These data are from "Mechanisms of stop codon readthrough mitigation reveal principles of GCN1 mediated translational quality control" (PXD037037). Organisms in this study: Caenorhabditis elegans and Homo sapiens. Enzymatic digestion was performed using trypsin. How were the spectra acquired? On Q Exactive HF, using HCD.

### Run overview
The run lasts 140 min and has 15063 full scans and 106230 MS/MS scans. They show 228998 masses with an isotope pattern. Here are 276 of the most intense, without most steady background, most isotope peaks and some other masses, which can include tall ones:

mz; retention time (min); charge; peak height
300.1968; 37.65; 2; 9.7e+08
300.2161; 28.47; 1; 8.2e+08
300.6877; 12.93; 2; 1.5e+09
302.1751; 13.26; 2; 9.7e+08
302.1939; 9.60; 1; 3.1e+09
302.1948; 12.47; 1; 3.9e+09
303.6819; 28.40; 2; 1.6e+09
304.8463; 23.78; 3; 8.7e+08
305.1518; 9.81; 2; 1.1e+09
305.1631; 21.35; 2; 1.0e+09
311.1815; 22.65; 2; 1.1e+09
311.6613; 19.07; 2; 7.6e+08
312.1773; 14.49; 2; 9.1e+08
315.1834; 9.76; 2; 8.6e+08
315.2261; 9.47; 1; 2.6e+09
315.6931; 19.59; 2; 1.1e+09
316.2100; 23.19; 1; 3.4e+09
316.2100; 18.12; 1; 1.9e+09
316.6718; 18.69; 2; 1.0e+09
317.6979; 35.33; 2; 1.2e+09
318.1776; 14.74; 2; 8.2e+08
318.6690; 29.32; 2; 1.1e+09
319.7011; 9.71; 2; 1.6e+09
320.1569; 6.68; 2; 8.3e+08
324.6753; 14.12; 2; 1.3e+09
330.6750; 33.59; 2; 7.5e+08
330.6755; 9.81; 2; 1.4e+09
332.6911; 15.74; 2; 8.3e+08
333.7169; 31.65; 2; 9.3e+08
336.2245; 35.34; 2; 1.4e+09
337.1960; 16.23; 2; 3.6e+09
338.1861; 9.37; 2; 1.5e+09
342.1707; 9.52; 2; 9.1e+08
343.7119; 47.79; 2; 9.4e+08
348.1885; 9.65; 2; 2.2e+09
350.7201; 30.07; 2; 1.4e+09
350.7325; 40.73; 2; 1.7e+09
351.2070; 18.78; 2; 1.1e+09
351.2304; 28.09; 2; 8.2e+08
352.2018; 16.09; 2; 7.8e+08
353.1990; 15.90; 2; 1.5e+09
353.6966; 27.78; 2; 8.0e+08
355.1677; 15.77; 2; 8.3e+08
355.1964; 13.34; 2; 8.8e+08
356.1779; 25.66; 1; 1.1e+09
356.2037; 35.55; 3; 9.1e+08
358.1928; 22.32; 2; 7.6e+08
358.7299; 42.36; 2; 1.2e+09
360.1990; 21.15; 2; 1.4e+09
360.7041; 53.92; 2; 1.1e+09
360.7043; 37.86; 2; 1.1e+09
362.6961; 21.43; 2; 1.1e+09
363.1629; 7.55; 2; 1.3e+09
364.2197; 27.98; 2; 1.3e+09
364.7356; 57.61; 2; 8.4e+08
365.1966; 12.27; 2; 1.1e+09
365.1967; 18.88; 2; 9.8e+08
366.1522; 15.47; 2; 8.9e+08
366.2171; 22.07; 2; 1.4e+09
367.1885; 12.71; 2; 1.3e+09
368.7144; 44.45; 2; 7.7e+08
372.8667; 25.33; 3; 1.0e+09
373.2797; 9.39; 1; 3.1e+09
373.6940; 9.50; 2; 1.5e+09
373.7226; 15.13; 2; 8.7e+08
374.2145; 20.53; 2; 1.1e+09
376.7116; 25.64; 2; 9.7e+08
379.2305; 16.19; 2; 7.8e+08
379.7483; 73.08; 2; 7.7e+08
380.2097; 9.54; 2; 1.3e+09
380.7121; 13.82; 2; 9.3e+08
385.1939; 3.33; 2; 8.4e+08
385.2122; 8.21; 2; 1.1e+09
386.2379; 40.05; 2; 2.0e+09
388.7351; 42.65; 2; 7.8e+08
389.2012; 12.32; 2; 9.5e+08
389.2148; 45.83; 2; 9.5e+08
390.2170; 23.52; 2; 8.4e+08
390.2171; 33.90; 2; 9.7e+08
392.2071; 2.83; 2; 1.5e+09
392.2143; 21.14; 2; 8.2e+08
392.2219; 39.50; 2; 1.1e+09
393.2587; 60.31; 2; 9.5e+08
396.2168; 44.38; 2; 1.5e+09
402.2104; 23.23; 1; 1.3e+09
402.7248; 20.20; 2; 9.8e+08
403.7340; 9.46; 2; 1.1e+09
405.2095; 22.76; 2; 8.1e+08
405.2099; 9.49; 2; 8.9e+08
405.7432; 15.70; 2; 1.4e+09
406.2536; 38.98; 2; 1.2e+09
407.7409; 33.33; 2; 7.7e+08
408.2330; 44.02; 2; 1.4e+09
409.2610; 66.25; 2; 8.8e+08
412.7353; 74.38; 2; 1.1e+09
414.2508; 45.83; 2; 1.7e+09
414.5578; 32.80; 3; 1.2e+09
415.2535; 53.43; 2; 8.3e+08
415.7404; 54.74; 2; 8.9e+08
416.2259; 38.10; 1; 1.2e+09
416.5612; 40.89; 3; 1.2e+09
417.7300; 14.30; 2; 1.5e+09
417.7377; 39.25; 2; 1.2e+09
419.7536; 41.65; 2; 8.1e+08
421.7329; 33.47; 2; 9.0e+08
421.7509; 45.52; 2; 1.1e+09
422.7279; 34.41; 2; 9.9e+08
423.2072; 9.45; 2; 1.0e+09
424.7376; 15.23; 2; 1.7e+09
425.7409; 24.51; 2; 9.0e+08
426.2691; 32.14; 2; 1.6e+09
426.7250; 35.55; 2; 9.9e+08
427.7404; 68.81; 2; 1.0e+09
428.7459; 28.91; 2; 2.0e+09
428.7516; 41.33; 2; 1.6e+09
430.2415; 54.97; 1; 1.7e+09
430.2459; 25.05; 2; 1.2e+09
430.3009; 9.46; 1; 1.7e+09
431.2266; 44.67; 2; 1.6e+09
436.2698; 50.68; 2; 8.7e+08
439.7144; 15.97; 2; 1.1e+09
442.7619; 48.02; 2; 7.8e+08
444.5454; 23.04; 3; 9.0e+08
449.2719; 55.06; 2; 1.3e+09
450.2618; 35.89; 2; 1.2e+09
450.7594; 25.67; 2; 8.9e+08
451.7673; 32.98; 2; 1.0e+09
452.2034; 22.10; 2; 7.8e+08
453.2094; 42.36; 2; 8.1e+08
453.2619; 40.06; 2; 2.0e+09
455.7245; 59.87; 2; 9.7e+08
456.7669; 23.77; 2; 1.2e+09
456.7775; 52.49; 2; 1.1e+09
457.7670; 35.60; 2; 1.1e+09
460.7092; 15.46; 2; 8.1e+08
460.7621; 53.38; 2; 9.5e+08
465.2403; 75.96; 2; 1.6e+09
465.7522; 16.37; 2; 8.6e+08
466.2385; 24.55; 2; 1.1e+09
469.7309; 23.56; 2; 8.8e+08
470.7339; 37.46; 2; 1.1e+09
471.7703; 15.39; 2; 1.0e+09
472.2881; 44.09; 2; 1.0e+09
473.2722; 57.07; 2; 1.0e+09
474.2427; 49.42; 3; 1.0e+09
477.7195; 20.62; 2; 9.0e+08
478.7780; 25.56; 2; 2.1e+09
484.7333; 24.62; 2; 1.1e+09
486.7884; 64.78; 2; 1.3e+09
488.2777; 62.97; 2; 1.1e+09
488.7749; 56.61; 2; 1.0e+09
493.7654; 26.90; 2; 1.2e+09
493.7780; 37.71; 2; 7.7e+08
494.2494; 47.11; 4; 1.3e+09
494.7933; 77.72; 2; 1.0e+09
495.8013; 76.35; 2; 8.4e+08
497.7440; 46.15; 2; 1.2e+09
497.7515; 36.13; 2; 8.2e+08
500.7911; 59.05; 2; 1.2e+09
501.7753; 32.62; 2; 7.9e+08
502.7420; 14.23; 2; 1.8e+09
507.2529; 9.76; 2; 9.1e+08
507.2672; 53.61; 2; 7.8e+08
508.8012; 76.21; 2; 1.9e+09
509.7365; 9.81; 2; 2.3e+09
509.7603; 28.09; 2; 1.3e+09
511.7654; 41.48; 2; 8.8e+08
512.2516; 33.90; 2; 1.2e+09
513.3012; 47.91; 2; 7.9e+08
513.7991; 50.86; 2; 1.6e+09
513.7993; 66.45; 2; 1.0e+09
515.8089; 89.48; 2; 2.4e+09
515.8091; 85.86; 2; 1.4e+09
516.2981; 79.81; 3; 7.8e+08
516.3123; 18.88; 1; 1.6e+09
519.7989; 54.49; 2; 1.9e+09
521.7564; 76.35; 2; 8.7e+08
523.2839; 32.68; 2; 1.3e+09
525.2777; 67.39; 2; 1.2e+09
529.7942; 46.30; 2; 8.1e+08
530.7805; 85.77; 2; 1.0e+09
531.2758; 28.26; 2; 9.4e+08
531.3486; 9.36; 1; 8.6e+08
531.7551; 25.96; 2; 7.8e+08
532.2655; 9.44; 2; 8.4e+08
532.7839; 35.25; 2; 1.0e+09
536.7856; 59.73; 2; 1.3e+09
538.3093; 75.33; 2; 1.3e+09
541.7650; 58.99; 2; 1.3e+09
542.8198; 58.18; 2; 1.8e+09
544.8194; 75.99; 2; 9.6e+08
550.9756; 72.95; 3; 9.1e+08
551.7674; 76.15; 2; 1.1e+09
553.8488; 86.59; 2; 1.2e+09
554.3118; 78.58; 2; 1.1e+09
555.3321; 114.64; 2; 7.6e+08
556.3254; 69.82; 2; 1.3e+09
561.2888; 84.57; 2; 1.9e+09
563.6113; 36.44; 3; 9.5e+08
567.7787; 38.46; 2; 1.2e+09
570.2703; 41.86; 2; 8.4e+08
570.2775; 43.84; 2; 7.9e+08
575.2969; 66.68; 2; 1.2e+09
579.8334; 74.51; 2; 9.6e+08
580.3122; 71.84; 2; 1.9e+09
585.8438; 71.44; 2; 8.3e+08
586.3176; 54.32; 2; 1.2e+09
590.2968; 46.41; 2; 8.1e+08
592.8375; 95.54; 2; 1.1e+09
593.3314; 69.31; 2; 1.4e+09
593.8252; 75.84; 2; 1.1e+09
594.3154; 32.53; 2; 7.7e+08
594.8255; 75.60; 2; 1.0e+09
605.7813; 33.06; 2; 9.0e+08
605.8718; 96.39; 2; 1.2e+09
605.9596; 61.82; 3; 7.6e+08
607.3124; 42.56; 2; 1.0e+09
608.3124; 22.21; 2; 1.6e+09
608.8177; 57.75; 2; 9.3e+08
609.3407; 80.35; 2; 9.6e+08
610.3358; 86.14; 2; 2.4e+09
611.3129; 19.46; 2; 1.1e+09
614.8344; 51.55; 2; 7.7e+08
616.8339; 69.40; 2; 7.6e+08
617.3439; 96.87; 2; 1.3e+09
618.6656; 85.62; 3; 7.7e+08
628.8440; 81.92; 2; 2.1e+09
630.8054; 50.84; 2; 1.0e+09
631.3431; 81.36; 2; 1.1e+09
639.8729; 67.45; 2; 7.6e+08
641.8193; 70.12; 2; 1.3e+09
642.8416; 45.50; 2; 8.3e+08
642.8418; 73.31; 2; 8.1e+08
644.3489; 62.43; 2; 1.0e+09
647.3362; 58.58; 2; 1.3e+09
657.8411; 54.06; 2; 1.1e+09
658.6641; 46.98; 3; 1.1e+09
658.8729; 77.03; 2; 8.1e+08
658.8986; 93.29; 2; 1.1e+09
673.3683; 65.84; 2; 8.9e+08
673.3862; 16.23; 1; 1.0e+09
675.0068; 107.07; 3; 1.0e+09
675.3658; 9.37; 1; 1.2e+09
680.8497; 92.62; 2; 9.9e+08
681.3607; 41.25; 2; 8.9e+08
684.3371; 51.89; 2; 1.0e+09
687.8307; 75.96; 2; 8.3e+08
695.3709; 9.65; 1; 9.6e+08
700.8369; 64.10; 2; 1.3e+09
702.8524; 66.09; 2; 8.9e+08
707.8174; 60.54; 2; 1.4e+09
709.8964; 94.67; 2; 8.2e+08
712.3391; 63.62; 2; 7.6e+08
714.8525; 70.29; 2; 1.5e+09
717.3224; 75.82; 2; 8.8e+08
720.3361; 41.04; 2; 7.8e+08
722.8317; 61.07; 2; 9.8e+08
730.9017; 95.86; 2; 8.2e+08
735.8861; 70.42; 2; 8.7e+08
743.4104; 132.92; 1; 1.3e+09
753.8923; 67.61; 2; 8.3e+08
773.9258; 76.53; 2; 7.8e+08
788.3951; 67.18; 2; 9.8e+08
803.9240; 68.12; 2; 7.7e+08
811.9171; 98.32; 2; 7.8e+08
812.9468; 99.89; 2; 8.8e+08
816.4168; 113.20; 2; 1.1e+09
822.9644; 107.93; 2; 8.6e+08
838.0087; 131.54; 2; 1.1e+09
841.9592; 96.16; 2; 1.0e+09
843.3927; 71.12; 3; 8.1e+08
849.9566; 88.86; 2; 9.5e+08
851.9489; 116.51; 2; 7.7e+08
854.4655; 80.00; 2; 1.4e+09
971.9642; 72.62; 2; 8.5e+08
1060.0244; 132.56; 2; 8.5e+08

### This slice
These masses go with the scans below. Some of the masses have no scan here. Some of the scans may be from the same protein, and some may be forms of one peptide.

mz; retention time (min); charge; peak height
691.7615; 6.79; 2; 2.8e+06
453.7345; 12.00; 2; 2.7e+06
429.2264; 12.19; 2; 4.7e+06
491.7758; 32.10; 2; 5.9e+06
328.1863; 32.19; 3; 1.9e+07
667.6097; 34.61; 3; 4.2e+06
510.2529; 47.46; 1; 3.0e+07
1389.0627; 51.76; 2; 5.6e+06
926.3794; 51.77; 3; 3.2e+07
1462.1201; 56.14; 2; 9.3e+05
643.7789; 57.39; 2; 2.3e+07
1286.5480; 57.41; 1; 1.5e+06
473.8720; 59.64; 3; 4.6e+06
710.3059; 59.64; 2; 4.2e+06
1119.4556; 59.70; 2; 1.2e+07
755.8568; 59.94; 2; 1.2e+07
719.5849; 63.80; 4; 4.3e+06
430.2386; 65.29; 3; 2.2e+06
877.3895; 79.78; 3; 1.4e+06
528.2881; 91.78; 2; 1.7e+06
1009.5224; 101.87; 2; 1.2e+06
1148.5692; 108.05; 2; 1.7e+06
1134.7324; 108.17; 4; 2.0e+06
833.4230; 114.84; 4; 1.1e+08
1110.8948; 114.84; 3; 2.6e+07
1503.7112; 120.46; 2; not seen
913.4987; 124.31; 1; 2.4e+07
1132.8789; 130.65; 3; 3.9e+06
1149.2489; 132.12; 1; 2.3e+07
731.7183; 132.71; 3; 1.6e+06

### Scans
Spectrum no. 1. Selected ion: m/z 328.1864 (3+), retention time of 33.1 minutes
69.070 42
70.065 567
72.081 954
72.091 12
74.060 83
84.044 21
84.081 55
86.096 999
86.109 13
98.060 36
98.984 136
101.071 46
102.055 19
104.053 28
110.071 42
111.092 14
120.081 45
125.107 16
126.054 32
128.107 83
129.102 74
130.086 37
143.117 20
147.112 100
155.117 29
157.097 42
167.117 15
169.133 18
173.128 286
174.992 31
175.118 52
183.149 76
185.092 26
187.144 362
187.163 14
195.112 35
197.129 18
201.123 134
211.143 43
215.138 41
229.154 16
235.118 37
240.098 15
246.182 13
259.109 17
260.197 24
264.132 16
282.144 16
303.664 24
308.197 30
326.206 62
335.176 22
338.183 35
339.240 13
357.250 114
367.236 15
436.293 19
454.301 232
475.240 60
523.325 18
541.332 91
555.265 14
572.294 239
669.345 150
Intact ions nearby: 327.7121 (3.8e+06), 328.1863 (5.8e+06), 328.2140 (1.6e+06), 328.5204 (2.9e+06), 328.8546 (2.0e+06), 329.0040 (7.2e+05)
Candidate: VTLPPHYR
Estimated confidence: very strong
Fragment ions: {"y(1)": 175.118, "y(2)": 338.183, "y(3)": 475.240, "y(4)": 572.294, "y(5)": 669.345, "y(5)++": 335.176, "b(2)": 201.123, "y(4)-NH3": 555.265, "a(2)": 173.128, "internal PP-CO": 167.117, "internal LP-CO": 183.149, "internal TL-CO": 187.144, "internal PP": 195.112, "internal TL-H2O": 197.129, "internal LP": 211.143, "internal TL": 215.138, "internal PH": 235.118, "internal LPP": 308.197, "immonium P": 70.065, "immonium V": 72.081, "immonium T": 74.060, "immonium L/I": 86.096, "immonium H": 110.071}

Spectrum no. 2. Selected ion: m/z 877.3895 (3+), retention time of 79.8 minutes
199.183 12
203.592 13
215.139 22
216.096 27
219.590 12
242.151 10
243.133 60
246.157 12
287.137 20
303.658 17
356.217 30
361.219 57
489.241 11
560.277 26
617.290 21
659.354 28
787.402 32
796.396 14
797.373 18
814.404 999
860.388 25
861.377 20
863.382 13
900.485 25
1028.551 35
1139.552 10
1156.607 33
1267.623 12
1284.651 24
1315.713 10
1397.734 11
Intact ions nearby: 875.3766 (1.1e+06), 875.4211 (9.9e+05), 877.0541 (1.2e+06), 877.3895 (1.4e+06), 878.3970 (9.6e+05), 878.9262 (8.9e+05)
Candidate: unassigned

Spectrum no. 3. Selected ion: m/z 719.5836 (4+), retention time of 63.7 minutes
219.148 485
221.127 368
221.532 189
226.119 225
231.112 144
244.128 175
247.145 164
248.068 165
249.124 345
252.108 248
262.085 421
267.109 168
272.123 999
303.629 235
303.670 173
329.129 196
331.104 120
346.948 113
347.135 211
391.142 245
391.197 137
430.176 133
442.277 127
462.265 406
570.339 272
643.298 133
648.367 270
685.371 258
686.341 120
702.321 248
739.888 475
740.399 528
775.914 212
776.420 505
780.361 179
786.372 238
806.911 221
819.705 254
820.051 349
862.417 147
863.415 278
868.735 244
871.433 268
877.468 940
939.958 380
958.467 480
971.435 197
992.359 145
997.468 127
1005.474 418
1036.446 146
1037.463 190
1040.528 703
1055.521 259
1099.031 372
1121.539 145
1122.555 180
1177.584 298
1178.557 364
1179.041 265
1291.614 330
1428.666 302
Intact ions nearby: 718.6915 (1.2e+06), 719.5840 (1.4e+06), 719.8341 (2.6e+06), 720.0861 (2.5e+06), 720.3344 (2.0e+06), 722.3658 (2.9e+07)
Candidate: GDVFTC[+57.0215]SVMHEALHNHYTQK[+58.0055]SISR
Estimated confidence: moderate
Fragment ions: {"y(4)": 462.265, "y(5)": 648.367, "y(6)": 776.420, "y(7)": 877.468, "y(8)": 1040.528, "y(9)": 1177.584, "y(10)": 1291.614, "y(11)": 1428.666, "y(13)++": 806.911, "y(14)++": 871.433, "y(15)++": 939.958, "y(16)++": 1005.474, "y(19)++": 1178.557, "y(20)+++": 819.705, "y(21)+++": 868.735, "b(3)": 272.123, "y(14)-H2O++": 862.417, "a(3)": 244.128, "internal C[+57.0215]SV": 347.135}

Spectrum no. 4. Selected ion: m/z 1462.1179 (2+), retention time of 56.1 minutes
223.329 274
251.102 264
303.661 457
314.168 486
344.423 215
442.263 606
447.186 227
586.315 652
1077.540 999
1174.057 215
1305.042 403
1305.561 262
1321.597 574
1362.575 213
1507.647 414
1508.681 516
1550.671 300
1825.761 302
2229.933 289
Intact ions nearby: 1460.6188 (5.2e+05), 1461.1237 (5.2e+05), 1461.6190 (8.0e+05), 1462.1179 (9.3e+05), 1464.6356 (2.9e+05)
Candidate: VVDYSQFQESDDADEDYGRDSGPPTK with an M+3 precursor
Estimated confidence: weak
Other contenders: VVDYSQFQ[+0.9840]ESDDADEDYGRDSGPPTK with an M+2 precursor, very weak; VVDYSQ[+0.9840]FQESDDADEDYGRDSGPPTK with an M+2 precursor, very weak
The 1 Da shift has two readings: isotope or deamidation.
Fragment ions (best match): {"y(4)": 442.263, "y(6)": 586.315, "y(10)": 1077.540, "y(12)": 1321.597, "y(14)": 1507.647, "b(3)": 314.168, "internal YS": 251.102}

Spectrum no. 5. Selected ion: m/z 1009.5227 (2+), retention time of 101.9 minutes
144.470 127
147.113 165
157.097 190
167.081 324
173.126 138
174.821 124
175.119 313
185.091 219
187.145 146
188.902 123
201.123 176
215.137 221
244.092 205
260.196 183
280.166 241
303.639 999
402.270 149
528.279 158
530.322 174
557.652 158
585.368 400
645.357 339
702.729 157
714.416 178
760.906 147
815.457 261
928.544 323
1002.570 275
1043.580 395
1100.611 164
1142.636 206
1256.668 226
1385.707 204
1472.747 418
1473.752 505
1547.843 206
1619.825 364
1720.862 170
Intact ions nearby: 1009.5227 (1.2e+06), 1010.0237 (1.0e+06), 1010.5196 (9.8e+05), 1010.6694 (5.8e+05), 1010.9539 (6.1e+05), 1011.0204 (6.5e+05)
Candidate: PSLTFSENVDLTEPIISR
Estimated confidence: very strong
Fragment ions: {"y(1)": 175.119, "y(5)": 585.368, "y(6)": 714.416, "y(7)": 815.457, "y(8)": 928.544, "y(9)": 1043.580, "y(10)": 1142.636, "y(11)": 1256.668, "y(12)": 1385.707, "y(13)": 1472.747, "y(14)": 1619.825, "y(15)": 1720.862, "b(2)": 185.091, "b(2)-H2O": 167.081, "b(3)-H2O": 280.166, "b(5)-H2O": 528.279, "a(2)": 157.097, "internal SL-CO": 173.126, "internal LT-CO": 187.145, "internal SL": 201.123, "internal LT": 215.137, "internal EN": 244.092, "y(13) M+1": 1473.752}

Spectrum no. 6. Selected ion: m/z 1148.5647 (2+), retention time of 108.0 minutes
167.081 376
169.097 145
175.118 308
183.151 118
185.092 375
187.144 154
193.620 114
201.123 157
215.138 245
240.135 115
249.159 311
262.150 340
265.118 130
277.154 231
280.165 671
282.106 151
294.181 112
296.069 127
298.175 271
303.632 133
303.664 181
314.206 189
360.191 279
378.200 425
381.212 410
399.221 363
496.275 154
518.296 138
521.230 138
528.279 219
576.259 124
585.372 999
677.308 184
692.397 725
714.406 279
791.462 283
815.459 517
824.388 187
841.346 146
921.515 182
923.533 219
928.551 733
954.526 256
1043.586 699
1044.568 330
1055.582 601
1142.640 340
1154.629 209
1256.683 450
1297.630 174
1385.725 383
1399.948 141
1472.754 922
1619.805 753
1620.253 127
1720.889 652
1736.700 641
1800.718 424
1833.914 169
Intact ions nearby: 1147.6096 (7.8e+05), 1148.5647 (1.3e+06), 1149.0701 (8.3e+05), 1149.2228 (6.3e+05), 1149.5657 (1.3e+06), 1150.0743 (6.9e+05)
Relative to scan 5, this peptide measures about 278.08 Da heavier. Shared peaks include that scan's y(8), y(9), y(10), y(11), y(12), y(13), y(14) and y(15).
Candidate: YDPSLTFSENVDLTEPIISR
Estimated confidence: very strong
Fragment ions: {"y(1)": 175.118, "y(2)": 262.150, "y(5)": 585.372, "y(6)": 714.406, "y(7)": 815.459, "y(8)": 928.551, "y(9)": 1043.586, "y(10)": 1142.640, "y(11)": 1256.683, "y(12)": 1385.725, "y(13)": 1472.754, "y(14)": 1619.805, "y(15)": 1720.889, "b(5)": 576.259, "b(6)": 677.308, "b(7)": 824.388, "internal PS-H2O": 167.081, "internal PS": 185.092, "internal LT-CO": 187.144, "internal SL": 201.123, "internal LT": 215.138, "internal PSL-H2O": 280.165, "internal PSL": 298.175, "internal IIS": 314.206, "internal PSLT": 399.221}

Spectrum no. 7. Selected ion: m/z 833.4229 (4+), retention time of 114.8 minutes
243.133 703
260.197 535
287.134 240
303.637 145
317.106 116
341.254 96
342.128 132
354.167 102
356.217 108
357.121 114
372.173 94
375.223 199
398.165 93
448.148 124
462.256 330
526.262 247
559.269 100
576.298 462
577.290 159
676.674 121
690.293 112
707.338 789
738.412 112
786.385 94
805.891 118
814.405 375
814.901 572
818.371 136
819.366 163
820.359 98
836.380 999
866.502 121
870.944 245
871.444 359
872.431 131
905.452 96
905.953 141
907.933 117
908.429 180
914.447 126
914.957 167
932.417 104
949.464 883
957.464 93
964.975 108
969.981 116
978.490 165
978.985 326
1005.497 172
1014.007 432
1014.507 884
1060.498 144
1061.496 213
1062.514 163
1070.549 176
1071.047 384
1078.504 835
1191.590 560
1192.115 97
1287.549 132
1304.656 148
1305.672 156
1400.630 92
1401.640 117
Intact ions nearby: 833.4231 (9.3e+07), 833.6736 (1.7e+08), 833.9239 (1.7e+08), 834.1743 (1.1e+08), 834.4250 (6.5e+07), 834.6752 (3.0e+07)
Candidate: IVKPNGEKPDEFESGISQALLELEMNSDLK
Estimated confidence: very strong
Fragment ions: {"y(2)": 260.197, "y(3)": 375.223, "y(4)": 462.256, "y(5)": 576.298, "y(6)": 707.338, "y(7)": 836.380, "y(8)": 949.464, "y(9)": 1078.504, "y(10)": 1191.590, "b(3)": 341.254, "b(7)": 738.412, "b(8)": 866.502, "b(15)++": 814.405, "b(16)++": 870.944, "b(18)++": 978.490, "b(19)++": 1014.007, "b(20)++": 1070.549, "y(5)-NH3": 559.269, "y(7)-H2O": 818.371, "y(9)-H2O": 1060.498, "b(15)-NH3++": 805.891, "b(17)-H2O++": 905.452, "b(17)-NH3++": 905.953, "b(18)-NH3++": 969.981, "b(19)-NH3++": 1005.497, "internal LE": 243.133, "internal SQA": 287.134, "internal NSD": 317.106, "internal PDE": 342.128, "internal ELE-H2O": 354.167, "internal LLE": 356.217, "internal ELE": 372.173, "internal PNGE": 398.165, "internal MNSD": 448.148, "internal PNGEK": 526.262, "b(15)++ M+1": 814.901, "b(16)++ M+1": 871.444, "b(18)++ M+1": 978.985, "b(19)++ M+1": 1014.507, "b(20)++ M+1": 1071.047}

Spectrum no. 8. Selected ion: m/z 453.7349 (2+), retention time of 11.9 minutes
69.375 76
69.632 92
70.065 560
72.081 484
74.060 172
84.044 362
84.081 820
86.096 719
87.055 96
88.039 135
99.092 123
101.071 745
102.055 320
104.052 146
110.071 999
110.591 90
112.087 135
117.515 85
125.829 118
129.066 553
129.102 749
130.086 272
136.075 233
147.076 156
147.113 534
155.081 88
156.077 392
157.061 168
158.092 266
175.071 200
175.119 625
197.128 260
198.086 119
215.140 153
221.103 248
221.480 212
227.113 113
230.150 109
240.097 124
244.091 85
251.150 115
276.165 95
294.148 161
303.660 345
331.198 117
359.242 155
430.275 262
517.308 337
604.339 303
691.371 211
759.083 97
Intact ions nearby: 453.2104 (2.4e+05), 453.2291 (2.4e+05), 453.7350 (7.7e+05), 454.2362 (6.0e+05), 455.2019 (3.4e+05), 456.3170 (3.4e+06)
Candidate: GASSSSALAR
Estimated confidence: very strong
Fragment ions: {"y(1)": 175.119, "y(3)": 359.242, "y(4)": 430.275, "y(5)": 517.308, "y(6)": 604.339, "y(7)": 691.371, "b(2)": 129.066, "y(1)-NH3": 158.092, "b(3)-H2O": 198.086, "a(2)": 101.071, "immonium L/I": 86.096, "immonium R-NH3": 112.087}

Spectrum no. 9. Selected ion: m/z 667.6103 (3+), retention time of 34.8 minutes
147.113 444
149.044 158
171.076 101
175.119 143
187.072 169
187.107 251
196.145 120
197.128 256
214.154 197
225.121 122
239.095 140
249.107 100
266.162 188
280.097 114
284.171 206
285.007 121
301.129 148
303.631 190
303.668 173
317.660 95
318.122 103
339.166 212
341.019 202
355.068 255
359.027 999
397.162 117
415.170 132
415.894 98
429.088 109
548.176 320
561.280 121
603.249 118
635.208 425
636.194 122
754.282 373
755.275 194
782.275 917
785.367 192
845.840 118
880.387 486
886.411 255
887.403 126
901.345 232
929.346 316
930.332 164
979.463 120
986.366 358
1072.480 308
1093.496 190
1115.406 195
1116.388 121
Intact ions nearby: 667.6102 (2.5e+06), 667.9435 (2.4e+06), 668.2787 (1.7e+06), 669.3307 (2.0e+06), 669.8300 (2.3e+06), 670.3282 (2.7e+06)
Candidate: unidentified

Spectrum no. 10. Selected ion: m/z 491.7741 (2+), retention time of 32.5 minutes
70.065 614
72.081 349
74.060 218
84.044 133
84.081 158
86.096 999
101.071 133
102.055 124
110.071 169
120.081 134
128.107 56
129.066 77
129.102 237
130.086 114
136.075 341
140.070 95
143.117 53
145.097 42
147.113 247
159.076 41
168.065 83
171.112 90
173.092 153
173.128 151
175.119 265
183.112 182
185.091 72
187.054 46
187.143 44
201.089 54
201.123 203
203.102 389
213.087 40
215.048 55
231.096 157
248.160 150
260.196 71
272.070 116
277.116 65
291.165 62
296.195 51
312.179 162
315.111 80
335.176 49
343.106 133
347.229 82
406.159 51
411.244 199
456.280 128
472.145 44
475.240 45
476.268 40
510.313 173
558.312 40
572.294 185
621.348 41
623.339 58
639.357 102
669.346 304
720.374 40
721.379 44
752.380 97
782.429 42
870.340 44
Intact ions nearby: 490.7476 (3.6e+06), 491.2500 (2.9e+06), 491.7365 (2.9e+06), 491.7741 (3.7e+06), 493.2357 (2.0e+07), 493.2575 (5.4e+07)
Same neutral mass as scan 1, at another charge. Recurring here: scan 1's b(2), y(1), y(3), y(4), y(5) and y(5)++.
Candidate: VTLPPHYR
Estimated confidence: very strong
Fragment ions: {"y(1)": 175.119, "y(3)": 475.240, "y(4)": 572.294, "y(5)": 669.346, "y(5)++": 335.176, "y(6)": 782.429, "b(2)": 201.123, "b(2)-H2O": 183.112, "b(3)-H2O": 296.195, "a(2)": 173.128, "immonium P": 70.065, "immonium V": 72.081, "immonium T": 74.060, "immonium L/I": 86.096, "immonium H": 110.071, "immonium Y": 136.075}

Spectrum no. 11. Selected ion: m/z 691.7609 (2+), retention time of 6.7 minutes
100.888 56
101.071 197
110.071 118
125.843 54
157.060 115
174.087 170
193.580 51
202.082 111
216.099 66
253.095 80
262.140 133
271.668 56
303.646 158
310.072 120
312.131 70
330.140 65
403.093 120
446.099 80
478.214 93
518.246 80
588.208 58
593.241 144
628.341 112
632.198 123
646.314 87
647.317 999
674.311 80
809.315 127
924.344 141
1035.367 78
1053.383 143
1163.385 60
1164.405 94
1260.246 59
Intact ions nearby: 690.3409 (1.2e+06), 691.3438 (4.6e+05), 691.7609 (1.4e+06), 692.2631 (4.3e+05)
Candidate: NSQEDSEDSEDK
Estimated confidence: very strong
Fragment ions: {"y(2)": 262.140, "y(4)": 478.214, "y(5)": 593.241, "y(7)": 809.315, "y(8)": 924.344, "y(9)": 1053.383, "b(2)": 202.082, "b(3)": 330.140, "y(9)-H2O": 1035.367, "b(3)-H2O": 312.131, "a(2)": 174.087, "immonium Q": 101.071}

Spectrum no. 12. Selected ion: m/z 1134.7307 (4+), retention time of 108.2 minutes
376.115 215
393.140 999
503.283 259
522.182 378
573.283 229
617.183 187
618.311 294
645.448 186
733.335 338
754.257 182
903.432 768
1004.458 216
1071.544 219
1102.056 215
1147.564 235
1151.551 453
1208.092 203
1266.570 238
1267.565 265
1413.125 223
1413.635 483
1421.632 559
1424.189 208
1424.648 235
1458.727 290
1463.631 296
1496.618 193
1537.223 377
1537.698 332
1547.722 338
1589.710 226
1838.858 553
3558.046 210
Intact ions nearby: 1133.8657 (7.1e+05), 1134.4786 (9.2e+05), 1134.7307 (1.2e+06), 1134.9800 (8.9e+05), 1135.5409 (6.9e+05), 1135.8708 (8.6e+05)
Candidate: NDYEMTFNNETSVM[+15.9949]PC[+57.0215]EDDHHLPTVQFDFTGIDDLENK with an M+2 precursor
Estimated confidence: moderate
Other contenders: NDYEMTFNN[+0.9840]ETSVM[+15.9949]PC[+57.0215]EDDHHLPTVQFDFTGIDDLENK with an M+1 precursor, very weak; NDYEMTFN[+0.9840]NETSVM[+15.9949]PC[+57.0215]EDDHHLPTVQFDFTGIDDLENK with an M+1 precursor, very weak
The 1 Da shift has two readings: isotope or deamidation.
Fragment ions (best match): {"y(4)": 503.283, "y(5)": 618.311, "y(6)": 733.335, "y(8)": 903.432, "y(10)": 1151.551, "y(11)": 1266.570, "y(12)": 1413.635, "y(16)": 1838.858, "y(24)++": 1421.632, "b(3)": 393.140, "b(4)": 522.182, "b(6)": 754.257, "y(24)-NH3++": 1413.125, "b(3)-NH3": 376.115, "internal PC[+57.0215]EDD": 617.183, "y(11) M+1": 1267.565}

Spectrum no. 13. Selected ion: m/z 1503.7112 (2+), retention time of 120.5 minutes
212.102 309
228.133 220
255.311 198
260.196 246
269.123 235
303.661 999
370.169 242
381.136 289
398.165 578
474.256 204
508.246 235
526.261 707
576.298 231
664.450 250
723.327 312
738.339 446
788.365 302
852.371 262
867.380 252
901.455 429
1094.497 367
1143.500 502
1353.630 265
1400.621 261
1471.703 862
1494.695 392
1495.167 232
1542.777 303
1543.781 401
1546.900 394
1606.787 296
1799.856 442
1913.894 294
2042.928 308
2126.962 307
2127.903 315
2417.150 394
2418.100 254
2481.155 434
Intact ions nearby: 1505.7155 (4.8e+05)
Candidate: PNGEKPDEFESGISQALLELEM[+15.9949]NSDLK
Estimated confidence: very strong
Fragment ions: {"y(2)": 260.196, "y(5)": 576.298, "y(6)": 723.327, "y(7)": 852.371, "y(9)": 1094.497, "y(14)": 1606.787, "y(22)": 2481.155, "b(2)": 212.102, "b(3)": 269.123, "b(4)": 398.165, "b(5)": 526.261, "b(7)": 738.339, "b(8)": 867.380, "b(10)": 1143.500, "b(13)": 1400.621, "b(17)": 1799.856, "y(8)-CH4SO": 901.455, "y(22)-CH4SO": 2417.150, "b(4)-NH3": 381.136, "b(5)-H2O": 508.246, "a(4)": 370.169, "prec-CH4SO++": 1471.703, "prec-H2O++": 1494.695}

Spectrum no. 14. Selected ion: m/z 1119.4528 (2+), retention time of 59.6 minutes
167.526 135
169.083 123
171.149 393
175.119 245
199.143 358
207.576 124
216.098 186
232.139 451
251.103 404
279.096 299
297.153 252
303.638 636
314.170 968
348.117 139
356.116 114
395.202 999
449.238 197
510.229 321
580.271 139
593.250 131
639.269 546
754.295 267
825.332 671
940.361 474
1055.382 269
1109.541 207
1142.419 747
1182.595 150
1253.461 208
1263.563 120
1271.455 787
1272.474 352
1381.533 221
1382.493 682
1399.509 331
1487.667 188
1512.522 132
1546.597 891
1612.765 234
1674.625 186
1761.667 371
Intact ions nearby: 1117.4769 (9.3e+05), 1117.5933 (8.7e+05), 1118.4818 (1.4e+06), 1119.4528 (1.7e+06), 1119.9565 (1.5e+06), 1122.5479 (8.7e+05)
Candidate: VVDYSQFQESDDADEDYGR
Estimated confidence: very strong
Fragment ions: {"y(1)": 175.119, "y(2)": 232.139, "y(3)": 395.202, "y(4)": 510.229, "y(5)": 639.269, "y(6)": 754.295, "y(7)": 825.332, "y(8)": 940.361, "y(9)": 1055.382, "y(10)": 1142.419, "y(11)": 1271.455, "y(12)": 1399.509, "y(13)": 1546.597, "y(14)": 1674.625, "y(15)": 1761.667, "b(2)": 199.143, "b(3)": 314.170, "y(11)-H2O": 1253.461, "y(12)-NH3": 1382.493, "a(2)": 171.149, "internal SQ": 216.098, "internal YS": 251.103, "internal DY": 279.096}

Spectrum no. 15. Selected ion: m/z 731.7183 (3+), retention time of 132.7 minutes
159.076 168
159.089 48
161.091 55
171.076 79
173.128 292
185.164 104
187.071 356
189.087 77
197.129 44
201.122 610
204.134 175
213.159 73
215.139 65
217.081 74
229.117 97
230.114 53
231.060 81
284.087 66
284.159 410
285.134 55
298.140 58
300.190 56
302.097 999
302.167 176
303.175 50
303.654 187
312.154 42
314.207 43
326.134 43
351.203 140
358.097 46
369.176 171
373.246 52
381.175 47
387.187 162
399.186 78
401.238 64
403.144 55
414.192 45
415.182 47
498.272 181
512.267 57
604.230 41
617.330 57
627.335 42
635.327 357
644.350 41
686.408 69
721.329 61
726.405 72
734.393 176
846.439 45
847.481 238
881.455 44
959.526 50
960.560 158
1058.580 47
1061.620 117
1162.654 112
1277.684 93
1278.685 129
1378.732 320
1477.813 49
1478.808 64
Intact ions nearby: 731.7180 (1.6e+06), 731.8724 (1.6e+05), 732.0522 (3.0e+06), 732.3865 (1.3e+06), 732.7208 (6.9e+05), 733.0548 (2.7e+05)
Candidate: ADDITSLVTDTTLLVHFFGK
Estimated confidence: very strong
Fragment ions: {"y(2)": 204.134, "y(3)": 351.203, "y(4)": 498.272, "y(5)": 635.327, "y(6)": 734.393, "y(7)": 847.481, "y(8)": 960.560, "y(9)": 1061.620, "y(10)": 1162.654, "y(11)": 1277.684, "y(12)": 1378.732, "y(13)": 1477.813, "b(2)": 187.071, "b(3)": 302.097, "b(4)": 415.182, "b(3)-H2O": 284.087, "a(2)": 159.076, "a(4)": 387.187, "internal TS-CO": 161.091, "internal TS-H2O": 171.076, "internal SL-CO": 173.128, "internal LV-CO": 185.164, "internal TS": 189.087, "internal IT-H2O": 197.129, "internal SL": 201.122, "internal LV": 213.159, "internal IT": 215.139, "internal TD": 217.081, "internal DI": 229.117, "internal DD": 231.060, "internal HF": 285.134, "internal SLV": 300.190, "internal LVT": 314.207, "internal TSLV": 401.238, "y(11) M+1": 1278.685, "y(13) M+1": 1478.808}

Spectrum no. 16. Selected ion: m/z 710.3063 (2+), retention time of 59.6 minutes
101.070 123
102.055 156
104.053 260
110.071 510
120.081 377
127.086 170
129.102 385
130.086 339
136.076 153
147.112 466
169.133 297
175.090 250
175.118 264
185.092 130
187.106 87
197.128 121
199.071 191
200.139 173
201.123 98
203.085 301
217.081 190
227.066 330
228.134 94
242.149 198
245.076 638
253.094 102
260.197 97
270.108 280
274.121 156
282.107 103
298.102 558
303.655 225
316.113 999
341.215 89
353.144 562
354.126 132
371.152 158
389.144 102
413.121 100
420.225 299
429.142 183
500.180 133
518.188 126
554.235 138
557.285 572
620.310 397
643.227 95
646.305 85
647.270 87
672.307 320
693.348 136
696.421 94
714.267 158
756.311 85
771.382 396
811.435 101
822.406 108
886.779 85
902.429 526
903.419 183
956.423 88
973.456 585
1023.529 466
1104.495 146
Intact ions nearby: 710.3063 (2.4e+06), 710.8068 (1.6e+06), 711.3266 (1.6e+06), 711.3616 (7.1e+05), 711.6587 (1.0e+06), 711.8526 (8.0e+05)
Candidate: EDAMAMVDHC[+57.0215]LK
Estimated confidence: very strong
Fragment ions: {"y(1)": 147.112, "y(2)": 260.197, "y(3)": 420.225, "y(4)": 557.285, "y(5)": 672.307, "y(6)": 771.382, "y(7)": 902.429, "y(8)": 973.456, "y(9)": 1104.495, "b(2)": 245.076, "b(3)": 316.113, "b(5)": 518.188, "y(1)-H2O": 129.102, "y(1)-NH3": 130.086, "y(8)-NH3": 956.423, "b(2)-H2O": 227.066, "b(3)-H2O": 298.102, "b(4)-H2O": 429.142, "b(5)-H2O": 500.180, "a(1)": 102.055, "a(2)": 217.081, "internal AM-CO": 175.090, "internal AM": 203.085, "internal DH": 253.094, "internal C[+57.0215]L": 274.121, "internal DHC[+57.0215]": 413.121, "immonium M": 104.053, "immonium H": 110.071}

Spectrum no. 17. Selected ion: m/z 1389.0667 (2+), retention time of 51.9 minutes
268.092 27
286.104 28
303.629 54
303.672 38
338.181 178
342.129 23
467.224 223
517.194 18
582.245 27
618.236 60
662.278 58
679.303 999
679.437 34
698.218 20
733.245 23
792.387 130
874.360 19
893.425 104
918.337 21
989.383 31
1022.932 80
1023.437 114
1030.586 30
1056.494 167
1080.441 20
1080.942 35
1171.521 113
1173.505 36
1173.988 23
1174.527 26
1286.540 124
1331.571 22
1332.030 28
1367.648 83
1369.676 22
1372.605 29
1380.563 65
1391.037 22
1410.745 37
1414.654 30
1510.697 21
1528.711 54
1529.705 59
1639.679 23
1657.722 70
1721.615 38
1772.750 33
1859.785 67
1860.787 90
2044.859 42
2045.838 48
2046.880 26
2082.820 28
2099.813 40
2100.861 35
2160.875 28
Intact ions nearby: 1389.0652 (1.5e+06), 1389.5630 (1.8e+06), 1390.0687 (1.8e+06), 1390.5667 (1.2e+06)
Candidate: DTSENADGQSDENKDDYTIPDEYR
Estimated confidence: very strong
Fragment ions: {"y(2)": 338.181, "y(3)": 467.224, "y(4)": 582.245, "y(5)": 679.303, "y(6)": 792.387, "y(7)": 893.425, "y(8)": 1056.494, "y(9)": 1171.521, "y(10)": 1286.540, "y(11)": 1414.654, "y(12)": 1528.711, "y(13)": 1657.722, "y(14)": 1772.750, "y(15)": 1859.785, "y(17)": 2044.859, "y(17)++": 1022.932, "y(18)++": 1080.441, "y(23)++": 1331.571, "b(6)": 618.236, "b(7)": 733.245, "b(9)": 918.337, "b(16)": 1721.615, "y(5)-NH3": 662.278, "y(12)-H2O": 1510.697, "b(3)-H2O": 286.104, "prec-NH3++": 1380.563, "internal PDE": 342.129, "y(17)++ M+1": 1023.437, "y(18)++ M+1": 1080.942, "y(12) M+1": 1529.705, "y(15) M+1": 1860.787}

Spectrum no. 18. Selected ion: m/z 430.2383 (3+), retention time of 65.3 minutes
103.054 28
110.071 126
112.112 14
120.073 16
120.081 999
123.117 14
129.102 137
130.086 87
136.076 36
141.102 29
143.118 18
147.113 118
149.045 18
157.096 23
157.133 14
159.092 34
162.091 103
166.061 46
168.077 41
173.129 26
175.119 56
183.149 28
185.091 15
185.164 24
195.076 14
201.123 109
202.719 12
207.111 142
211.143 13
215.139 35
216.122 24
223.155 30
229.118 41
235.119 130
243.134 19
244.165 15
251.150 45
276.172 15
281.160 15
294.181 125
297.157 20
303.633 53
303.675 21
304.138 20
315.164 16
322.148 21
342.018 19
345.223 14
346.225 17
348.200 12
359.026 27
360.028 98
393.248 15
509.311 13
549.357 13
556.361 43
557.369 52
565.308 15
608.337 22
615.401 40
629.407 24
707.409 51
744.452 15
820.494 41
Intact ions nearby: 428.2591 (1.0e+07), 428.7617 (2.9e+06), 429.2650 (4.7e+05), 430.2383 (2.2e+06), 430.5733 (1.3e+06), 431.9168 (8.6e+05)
Candidate: FSPHLVNTVFK
Estimated confidence: very strong
Fragment ions: {"y(1)": 147.113, "y(2)": 294.181, "y(3)": 393.248, "y(5)": 608.337, "y(6)": 707.409, "y(7)": 820.494, "y(1)-H2O": 129.102, "y(1)-NH3": 130.086, "y(2)-H2O": 276.172, "a(2)": 207.111, "internal SP-CO": 157.096, "internal TV-CO": 173.129, "internal SP": 185.091, "internal TV": 201.123, "internal HL-CO": 223.155, "internal PH": 235.119, "internal HL": 251.150, "internal VNT-H2O": 297.157, "internal SPH-H2O": 304.138, "internal VNT": 315.164, "internal SPH": 322.148, "internal PHL": 348.200, "immonium H": 110.071, "immonium F": 120.081}

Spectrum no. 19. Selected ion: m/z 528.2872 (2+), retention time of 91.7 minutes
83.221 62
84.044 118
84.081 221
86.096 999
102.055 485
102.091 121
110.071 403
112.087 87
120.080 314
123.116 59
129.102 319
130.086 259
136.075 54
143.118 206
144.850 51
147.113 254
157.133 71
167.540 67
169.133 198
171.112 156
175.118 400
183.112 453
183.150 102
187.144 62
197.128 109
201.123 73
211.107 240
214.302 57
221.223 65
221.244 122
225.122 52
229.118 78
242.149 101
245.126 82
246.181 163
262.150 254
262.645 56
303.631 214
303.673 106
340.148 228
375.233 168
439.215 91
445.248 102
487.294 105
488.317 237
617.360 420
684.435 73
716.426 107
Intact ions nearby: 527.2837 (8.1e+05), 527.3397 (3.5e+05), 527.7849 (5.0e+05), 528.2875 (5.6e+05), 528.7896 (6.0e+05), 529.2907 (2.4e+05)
Candidate: [-17.0265]-QVEVELLSR
Estimated confidence: very strong
Fragment ions: {"y(1)": 175.118, "y(2)": 262.150, "y(3)": 375.233, "y(4)": 488.317, "y(5)": 617.360, "y(6)": 716.426, "b(2)": 211.107, "b(3)": 340.148, "b(4)": 439.215, "y(2)-NH3": 245.126, "a(1)": 84.044, "a(2)": 183.112, "internal LS": 201.123, "internal VE": 229.118, "immonium L/I": 86.096, "immonium E": 102.055, "immonium R-NH3": 112.087}

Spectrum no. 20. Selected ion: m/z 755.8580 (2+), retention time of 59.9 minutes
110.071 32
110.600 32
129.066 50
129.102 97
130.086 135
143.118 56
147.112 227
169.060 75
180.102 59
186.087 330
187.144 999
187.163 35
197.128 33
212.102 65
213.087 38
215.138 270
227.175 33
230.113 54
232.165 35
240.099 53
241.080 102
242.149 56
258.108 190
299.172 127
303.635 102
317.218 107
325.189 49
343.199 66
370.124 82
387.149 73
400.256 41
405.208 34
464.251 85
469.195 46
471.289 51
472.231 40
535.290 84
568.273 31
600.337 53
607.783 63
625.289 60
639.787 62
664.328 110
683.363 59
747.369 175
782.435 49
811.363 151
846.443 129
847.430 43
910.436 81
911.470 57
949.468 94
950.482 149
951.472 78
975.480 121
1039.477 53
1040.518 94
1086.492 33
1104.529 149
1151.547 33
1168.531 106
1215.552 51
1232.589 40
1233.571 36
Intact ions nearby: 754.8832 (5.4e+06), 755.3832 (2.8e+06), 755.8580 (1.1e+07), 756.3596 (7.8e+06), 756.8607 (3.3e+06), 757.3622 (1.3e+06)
Candidate: TLQEEVM[+15.9949]EAM[+15.9949]GIK
Estimated confidence: very strong
Fragment ions: {"y(1)": 147.112, "y(3)": 317.218, "y(4)": 464.251, "y(5)": 535.290, "y(6)": 664.328, "y(7)": 811.363, "y(8)": 910.436, "y(9)": 1039.477, "y(10)": 1168.531, "b(2)": 215.138, "b(3)": 343.199, "y(1)-H2O": 129.102, "y(1)-NH3": 130.086, "y(4)-CH4SO": 400.256, "y(5)-CH4SO": 471.289, "y(6)-CH4SO": 600.337, "y(7)-CH4SO": 747.369, "y(9)-CH4SO": 975.480, "y(10)-CH4SO": 1104.529, "y(11)-H2O++": 639.787, "b(2)-H2O": 197.128, "b(3)-H2O": 325.189, "a(2)": 187.144, "internal QE-CO": 230.113, "internal QE-H2O": 240.099, "internal LQ": 242.149, "internal QE": 258.108, "internal QEE": 387.149}
Likely interfering peptide: GQILM[+15.9949]PNIGYGSNK, charge 2, m/z 754.38; its peaks: b(2) 186.087, b(3) 299.172, y(4) 405.208, y(5) 568.273, y(6) 625.289, y(9) 949.468

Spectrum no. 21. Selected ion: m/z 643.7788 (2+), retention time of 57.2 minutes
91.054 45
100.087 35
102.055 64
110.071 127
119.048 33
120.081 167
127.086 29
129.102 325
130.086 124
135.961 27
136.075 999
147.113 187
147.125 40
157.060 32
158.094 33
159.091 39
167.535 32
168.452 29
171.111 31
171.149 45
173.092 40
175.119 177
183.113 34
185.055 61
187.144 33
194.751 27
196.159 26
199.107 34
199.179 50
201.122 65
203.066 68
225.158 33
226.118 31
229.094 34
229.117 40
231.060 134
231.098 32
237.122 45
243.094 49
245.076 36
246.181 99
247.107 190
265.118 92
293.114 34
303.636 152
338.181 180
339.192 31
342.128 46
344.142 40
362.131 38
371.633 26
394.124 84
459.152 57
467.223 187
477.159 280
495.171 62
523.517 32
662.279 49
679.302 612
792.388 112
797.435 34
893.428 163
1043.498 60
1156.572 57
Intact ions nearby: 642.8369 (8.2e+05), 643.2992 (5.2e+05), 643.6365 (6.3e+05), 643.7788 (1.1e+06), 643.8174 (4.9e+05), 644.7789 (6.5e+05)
Compared with scan 17, this peptide measures about 1490.58 Da lighter. Shared peaks include scan 17's y(2), y(3), y(5), y(6) and y(7).
Candidate: DDYTIPDEYR
Estimated confidence: very strong
Fragment ions: {"y(1)": 175.119, "y(2)": 338.181, "y(3)": 467.223, "y(5)": 679.302, "y(6)": 792.388, "y(7)": 893.428, "b(2)": 231.060, "b(3)": 394.124, "b(4)": 495.171, "y(1)-NH3": 158.094, "y(5)-NH3": 662.279, "b(4)-H2O": 477.159, "a(2)": 203.066, "internal YT-CO": 237.122, "internal DE": 245.076, "internal YT-H2O": 247.107, "internal YT": 265.118, "internal EY": 293.114, "internal PDE": 342.128, "immonium E": 102.055, "immonium Y": 136.075}

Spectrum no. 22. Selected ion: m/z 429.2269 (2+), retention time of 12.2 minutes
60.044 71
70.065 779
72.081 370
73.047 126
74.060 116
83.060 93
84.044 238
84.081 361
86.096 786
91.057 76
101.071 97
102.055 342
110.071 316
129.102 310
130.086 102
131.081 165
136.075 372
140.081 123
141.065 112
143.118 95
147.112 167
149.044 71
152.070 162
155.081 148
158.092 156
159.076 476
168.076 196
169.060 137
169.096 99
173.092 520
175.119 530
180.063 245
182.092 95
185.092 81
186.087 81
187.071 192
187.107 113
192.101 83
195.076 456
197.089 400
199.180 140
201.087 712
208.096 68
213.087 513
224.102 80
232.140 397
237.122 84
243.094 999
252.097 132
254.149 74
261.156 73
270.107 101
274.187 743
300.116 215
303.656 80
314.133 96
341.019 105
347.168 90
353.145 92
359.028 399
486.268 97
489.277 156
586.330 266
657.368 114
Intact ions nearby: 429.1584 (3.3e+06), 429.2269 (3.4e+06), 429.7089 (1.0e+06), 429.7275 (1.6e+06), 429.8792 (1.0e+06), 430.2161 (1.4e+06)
Candidate: AEAPSQVR
Estimated confidence: very strong
Fragment ions: {"y(1)": 175.119, "y(2)": 274.187, "y(4)": 489.277, "y(5)": 586.330, "y(6)": 657.368, "b(2)": 201.087, "y(1)-NH3": 158.092, "a(2)": 173.092, "immonium S": 60.044, "immonium P": 70.065, "immonium V": 72.081, "immonium E-H2O": 84.044, "immonium Q": 101.071, "immonium E": 102.055}

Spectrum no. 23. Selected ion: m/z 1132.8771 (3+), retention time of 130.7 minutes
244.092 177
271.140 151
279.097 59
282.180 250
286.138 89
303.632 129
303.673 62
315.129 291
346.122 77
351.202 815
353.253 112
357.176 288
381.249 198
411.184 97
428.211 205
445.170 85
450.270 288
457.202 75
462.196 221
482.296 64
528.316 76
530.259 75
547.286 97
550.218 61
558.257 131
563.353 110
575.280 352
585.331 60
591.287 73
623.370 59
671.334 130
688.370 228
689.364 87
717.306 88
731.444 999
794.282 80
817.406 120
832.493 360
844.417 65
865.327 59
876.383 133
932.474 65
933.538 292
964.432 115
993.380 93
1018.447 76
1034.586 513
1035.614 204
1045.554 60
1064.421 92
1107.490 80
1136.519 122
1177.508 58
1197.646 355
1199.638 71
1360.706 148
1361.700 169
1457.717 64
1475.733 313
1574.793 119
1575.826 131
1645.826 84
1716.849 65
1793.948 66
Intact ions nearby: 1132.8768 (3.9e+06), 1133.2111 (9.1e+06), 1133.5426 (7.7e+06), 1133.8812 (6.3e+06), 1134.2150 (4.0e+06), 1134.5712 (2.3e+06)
Candidate: INEAFIEM[+15.9949]ATTEDAQAAVDYYTTTPALVFGK
Estimated confidence: very strong
Fragment ions: {"y(3)": 351.202, "y(4)": 450.270, "y(5)": 563.353, "y(5)++": 282.180, "y(7)": 731.444, "y(8)": 832.493, "y(9)": 933.538, "y(10)": 1034.586, "y(11)": 1197.646, "y(12)": 1360.706, "y(13)": 1475.733, "y(14)": 1574.793, "y(15)": 1645.826, "b(3)": 357.176, "b(4)": 428.211, "b(5)": 575.280, "b(6)": 688.370, "b(7)": 817.406, "b(8)": 964.432, "b(10)": 1136.519, "y(13)-H2O": 1457.717, "b(4)-NH3": 411.184, "b(5)-NH3": 558.257, "b(6)-NH3": 671.334, "b(9)-NH3": 1018.447, "a(5)": 547.286, "internal NE": 244.092, "internal AQA": 271.140, "internal DY": 279.097, "internal AVD": 286.138, "internal NEA": 315.129, "internal TED": 346.122, "internal PALV": 381.249, "internal NEAF": 462.196, "internal PALVF": 528.316, "y(12) M+1": 1361.700}

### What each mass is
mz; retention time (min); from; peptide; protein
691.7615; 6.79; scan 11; NSQEDSEDSEDK; NUCKS1
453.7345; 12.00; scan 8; GASSSSALAR; MTARC2
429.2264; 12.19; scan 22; AEAPSQVR; CHPF2
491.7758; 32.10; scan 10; VTLPPHYR; MRPL24
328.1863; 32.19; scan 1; VTLPPHYR; MRPL24
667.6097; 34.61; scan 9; no label; -
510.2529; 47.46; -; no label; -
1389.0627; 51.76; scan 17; DTSENADGQSDENKDDYTIPDEYR; MATR3
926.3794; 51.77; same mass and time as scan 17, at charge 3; DTSENADGQSDENKDDYTIPDEYR; MATR3
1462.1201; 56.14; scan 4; VVDYSQFQESDDADEDYGRDSGPPTK with an M+3 precursor (only a guess); NUCKS1, if the peptide is right
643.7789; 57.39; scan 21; DDYTIPDEYR; MATR3
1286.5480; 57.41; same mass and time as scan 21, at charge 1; DDYTIPDEYR; MATR3
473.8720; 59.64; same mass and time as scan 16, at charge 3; EDAMAMVDHC[+57.0215]LK; MATR3
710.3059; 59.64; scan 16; EDAMAMVDHC[+57.0215]LK; MATR3
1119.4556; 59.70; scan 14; VVDYSQFQESDDADEDYGR; NUCKS1
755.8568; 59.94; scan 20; TLQEEVM[+15.9949]EAM[+15.9949]GIK; MRPL24
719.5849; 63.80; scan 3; GDVFTC[+57.0215]SVMHEALHNHYTQK[+58.0055]SISR (uncertain); -
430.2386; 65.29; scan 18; FSPHLVNTVFK; MICU3
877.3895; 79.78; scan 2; no label; -
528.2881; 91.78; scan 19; [-17.0265]-QVEVELLSR; CERS2
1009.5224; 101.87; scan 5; PSLTFSENVDLTEPIISR; MCM2
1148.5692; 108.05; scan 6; YDPSLTFSENVDLTEPIISR; MCM2
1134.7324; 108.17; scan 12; NDYEMTFNNETSVM[+15.9949]PC[+57.0215]EDDHHLPTVQFDFTGIDDLENK with an M+2 precursor (uncertain); RPA1
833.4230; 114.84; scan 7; IVKPNGEKPDEFESGISQALLELEMNSDLK; RPS7
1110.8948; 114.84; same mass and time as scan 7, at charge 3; IVKPNGEKPDEFESGISQALLELEMNSDLK; RPS7
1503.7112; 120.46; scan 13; PNGEKPDEFESGISQALLELEM[+15.9949]NSDLK; RPS7
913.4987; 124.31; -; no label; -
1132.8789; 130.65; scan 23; INEAFIEM[+15.9949]ATTEDAQAAVDYYTTTPALVFGK; MATR3
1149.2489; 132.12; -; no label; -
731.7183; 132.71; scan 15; ADDITSLVTDTTLLVHFFGK; MICU3

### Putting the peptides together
- Scans 1, 10 and 20: 2 peptides of Large ribosomal subunit protein uL24m (MRPL24, Q96A35, Homo sapiens). These scans cover residues 13-20 and 193-205 of its 216 residues.
- Scans 5 and 6: 2 peptides of DNA replication licensing factor MCM2 (MCM2, P49736, Homo sapiens). These scans cover residues 637-656 of its 904 residues.
- Scans 7 and 13: 2 peptides of Small ribosomal subunit protein eS7 (RPS7, P62081, Homo sapiens). These scans cover residues 8-37 of its 194 residues.
- Scans 11 and 14: 2 peptides of Nuclear ubiquitous casein and cyclin-dependent kinase substrate 1 (NUCKS1, Q9H1E3, Homo sapiens). These scans cover residues 10-28 and 53-64 of its 243 residues. Scan 4 may belong here too.
- Scans 15 and 18: 2 peptides of Calcium uptake protein 3, mitochondrial (MICU3, Q86XE3, Homo sapiens). These scans cover residues 330-349 and 470-480 of its 530 residues.
- Scans 16, 17, 21 and 23: 4 peptides of Matrin-3 (MATR3, P43243, Homo sapiens). These scans cover residues 434-464, 543-554 and 757-780 of its 847 residues.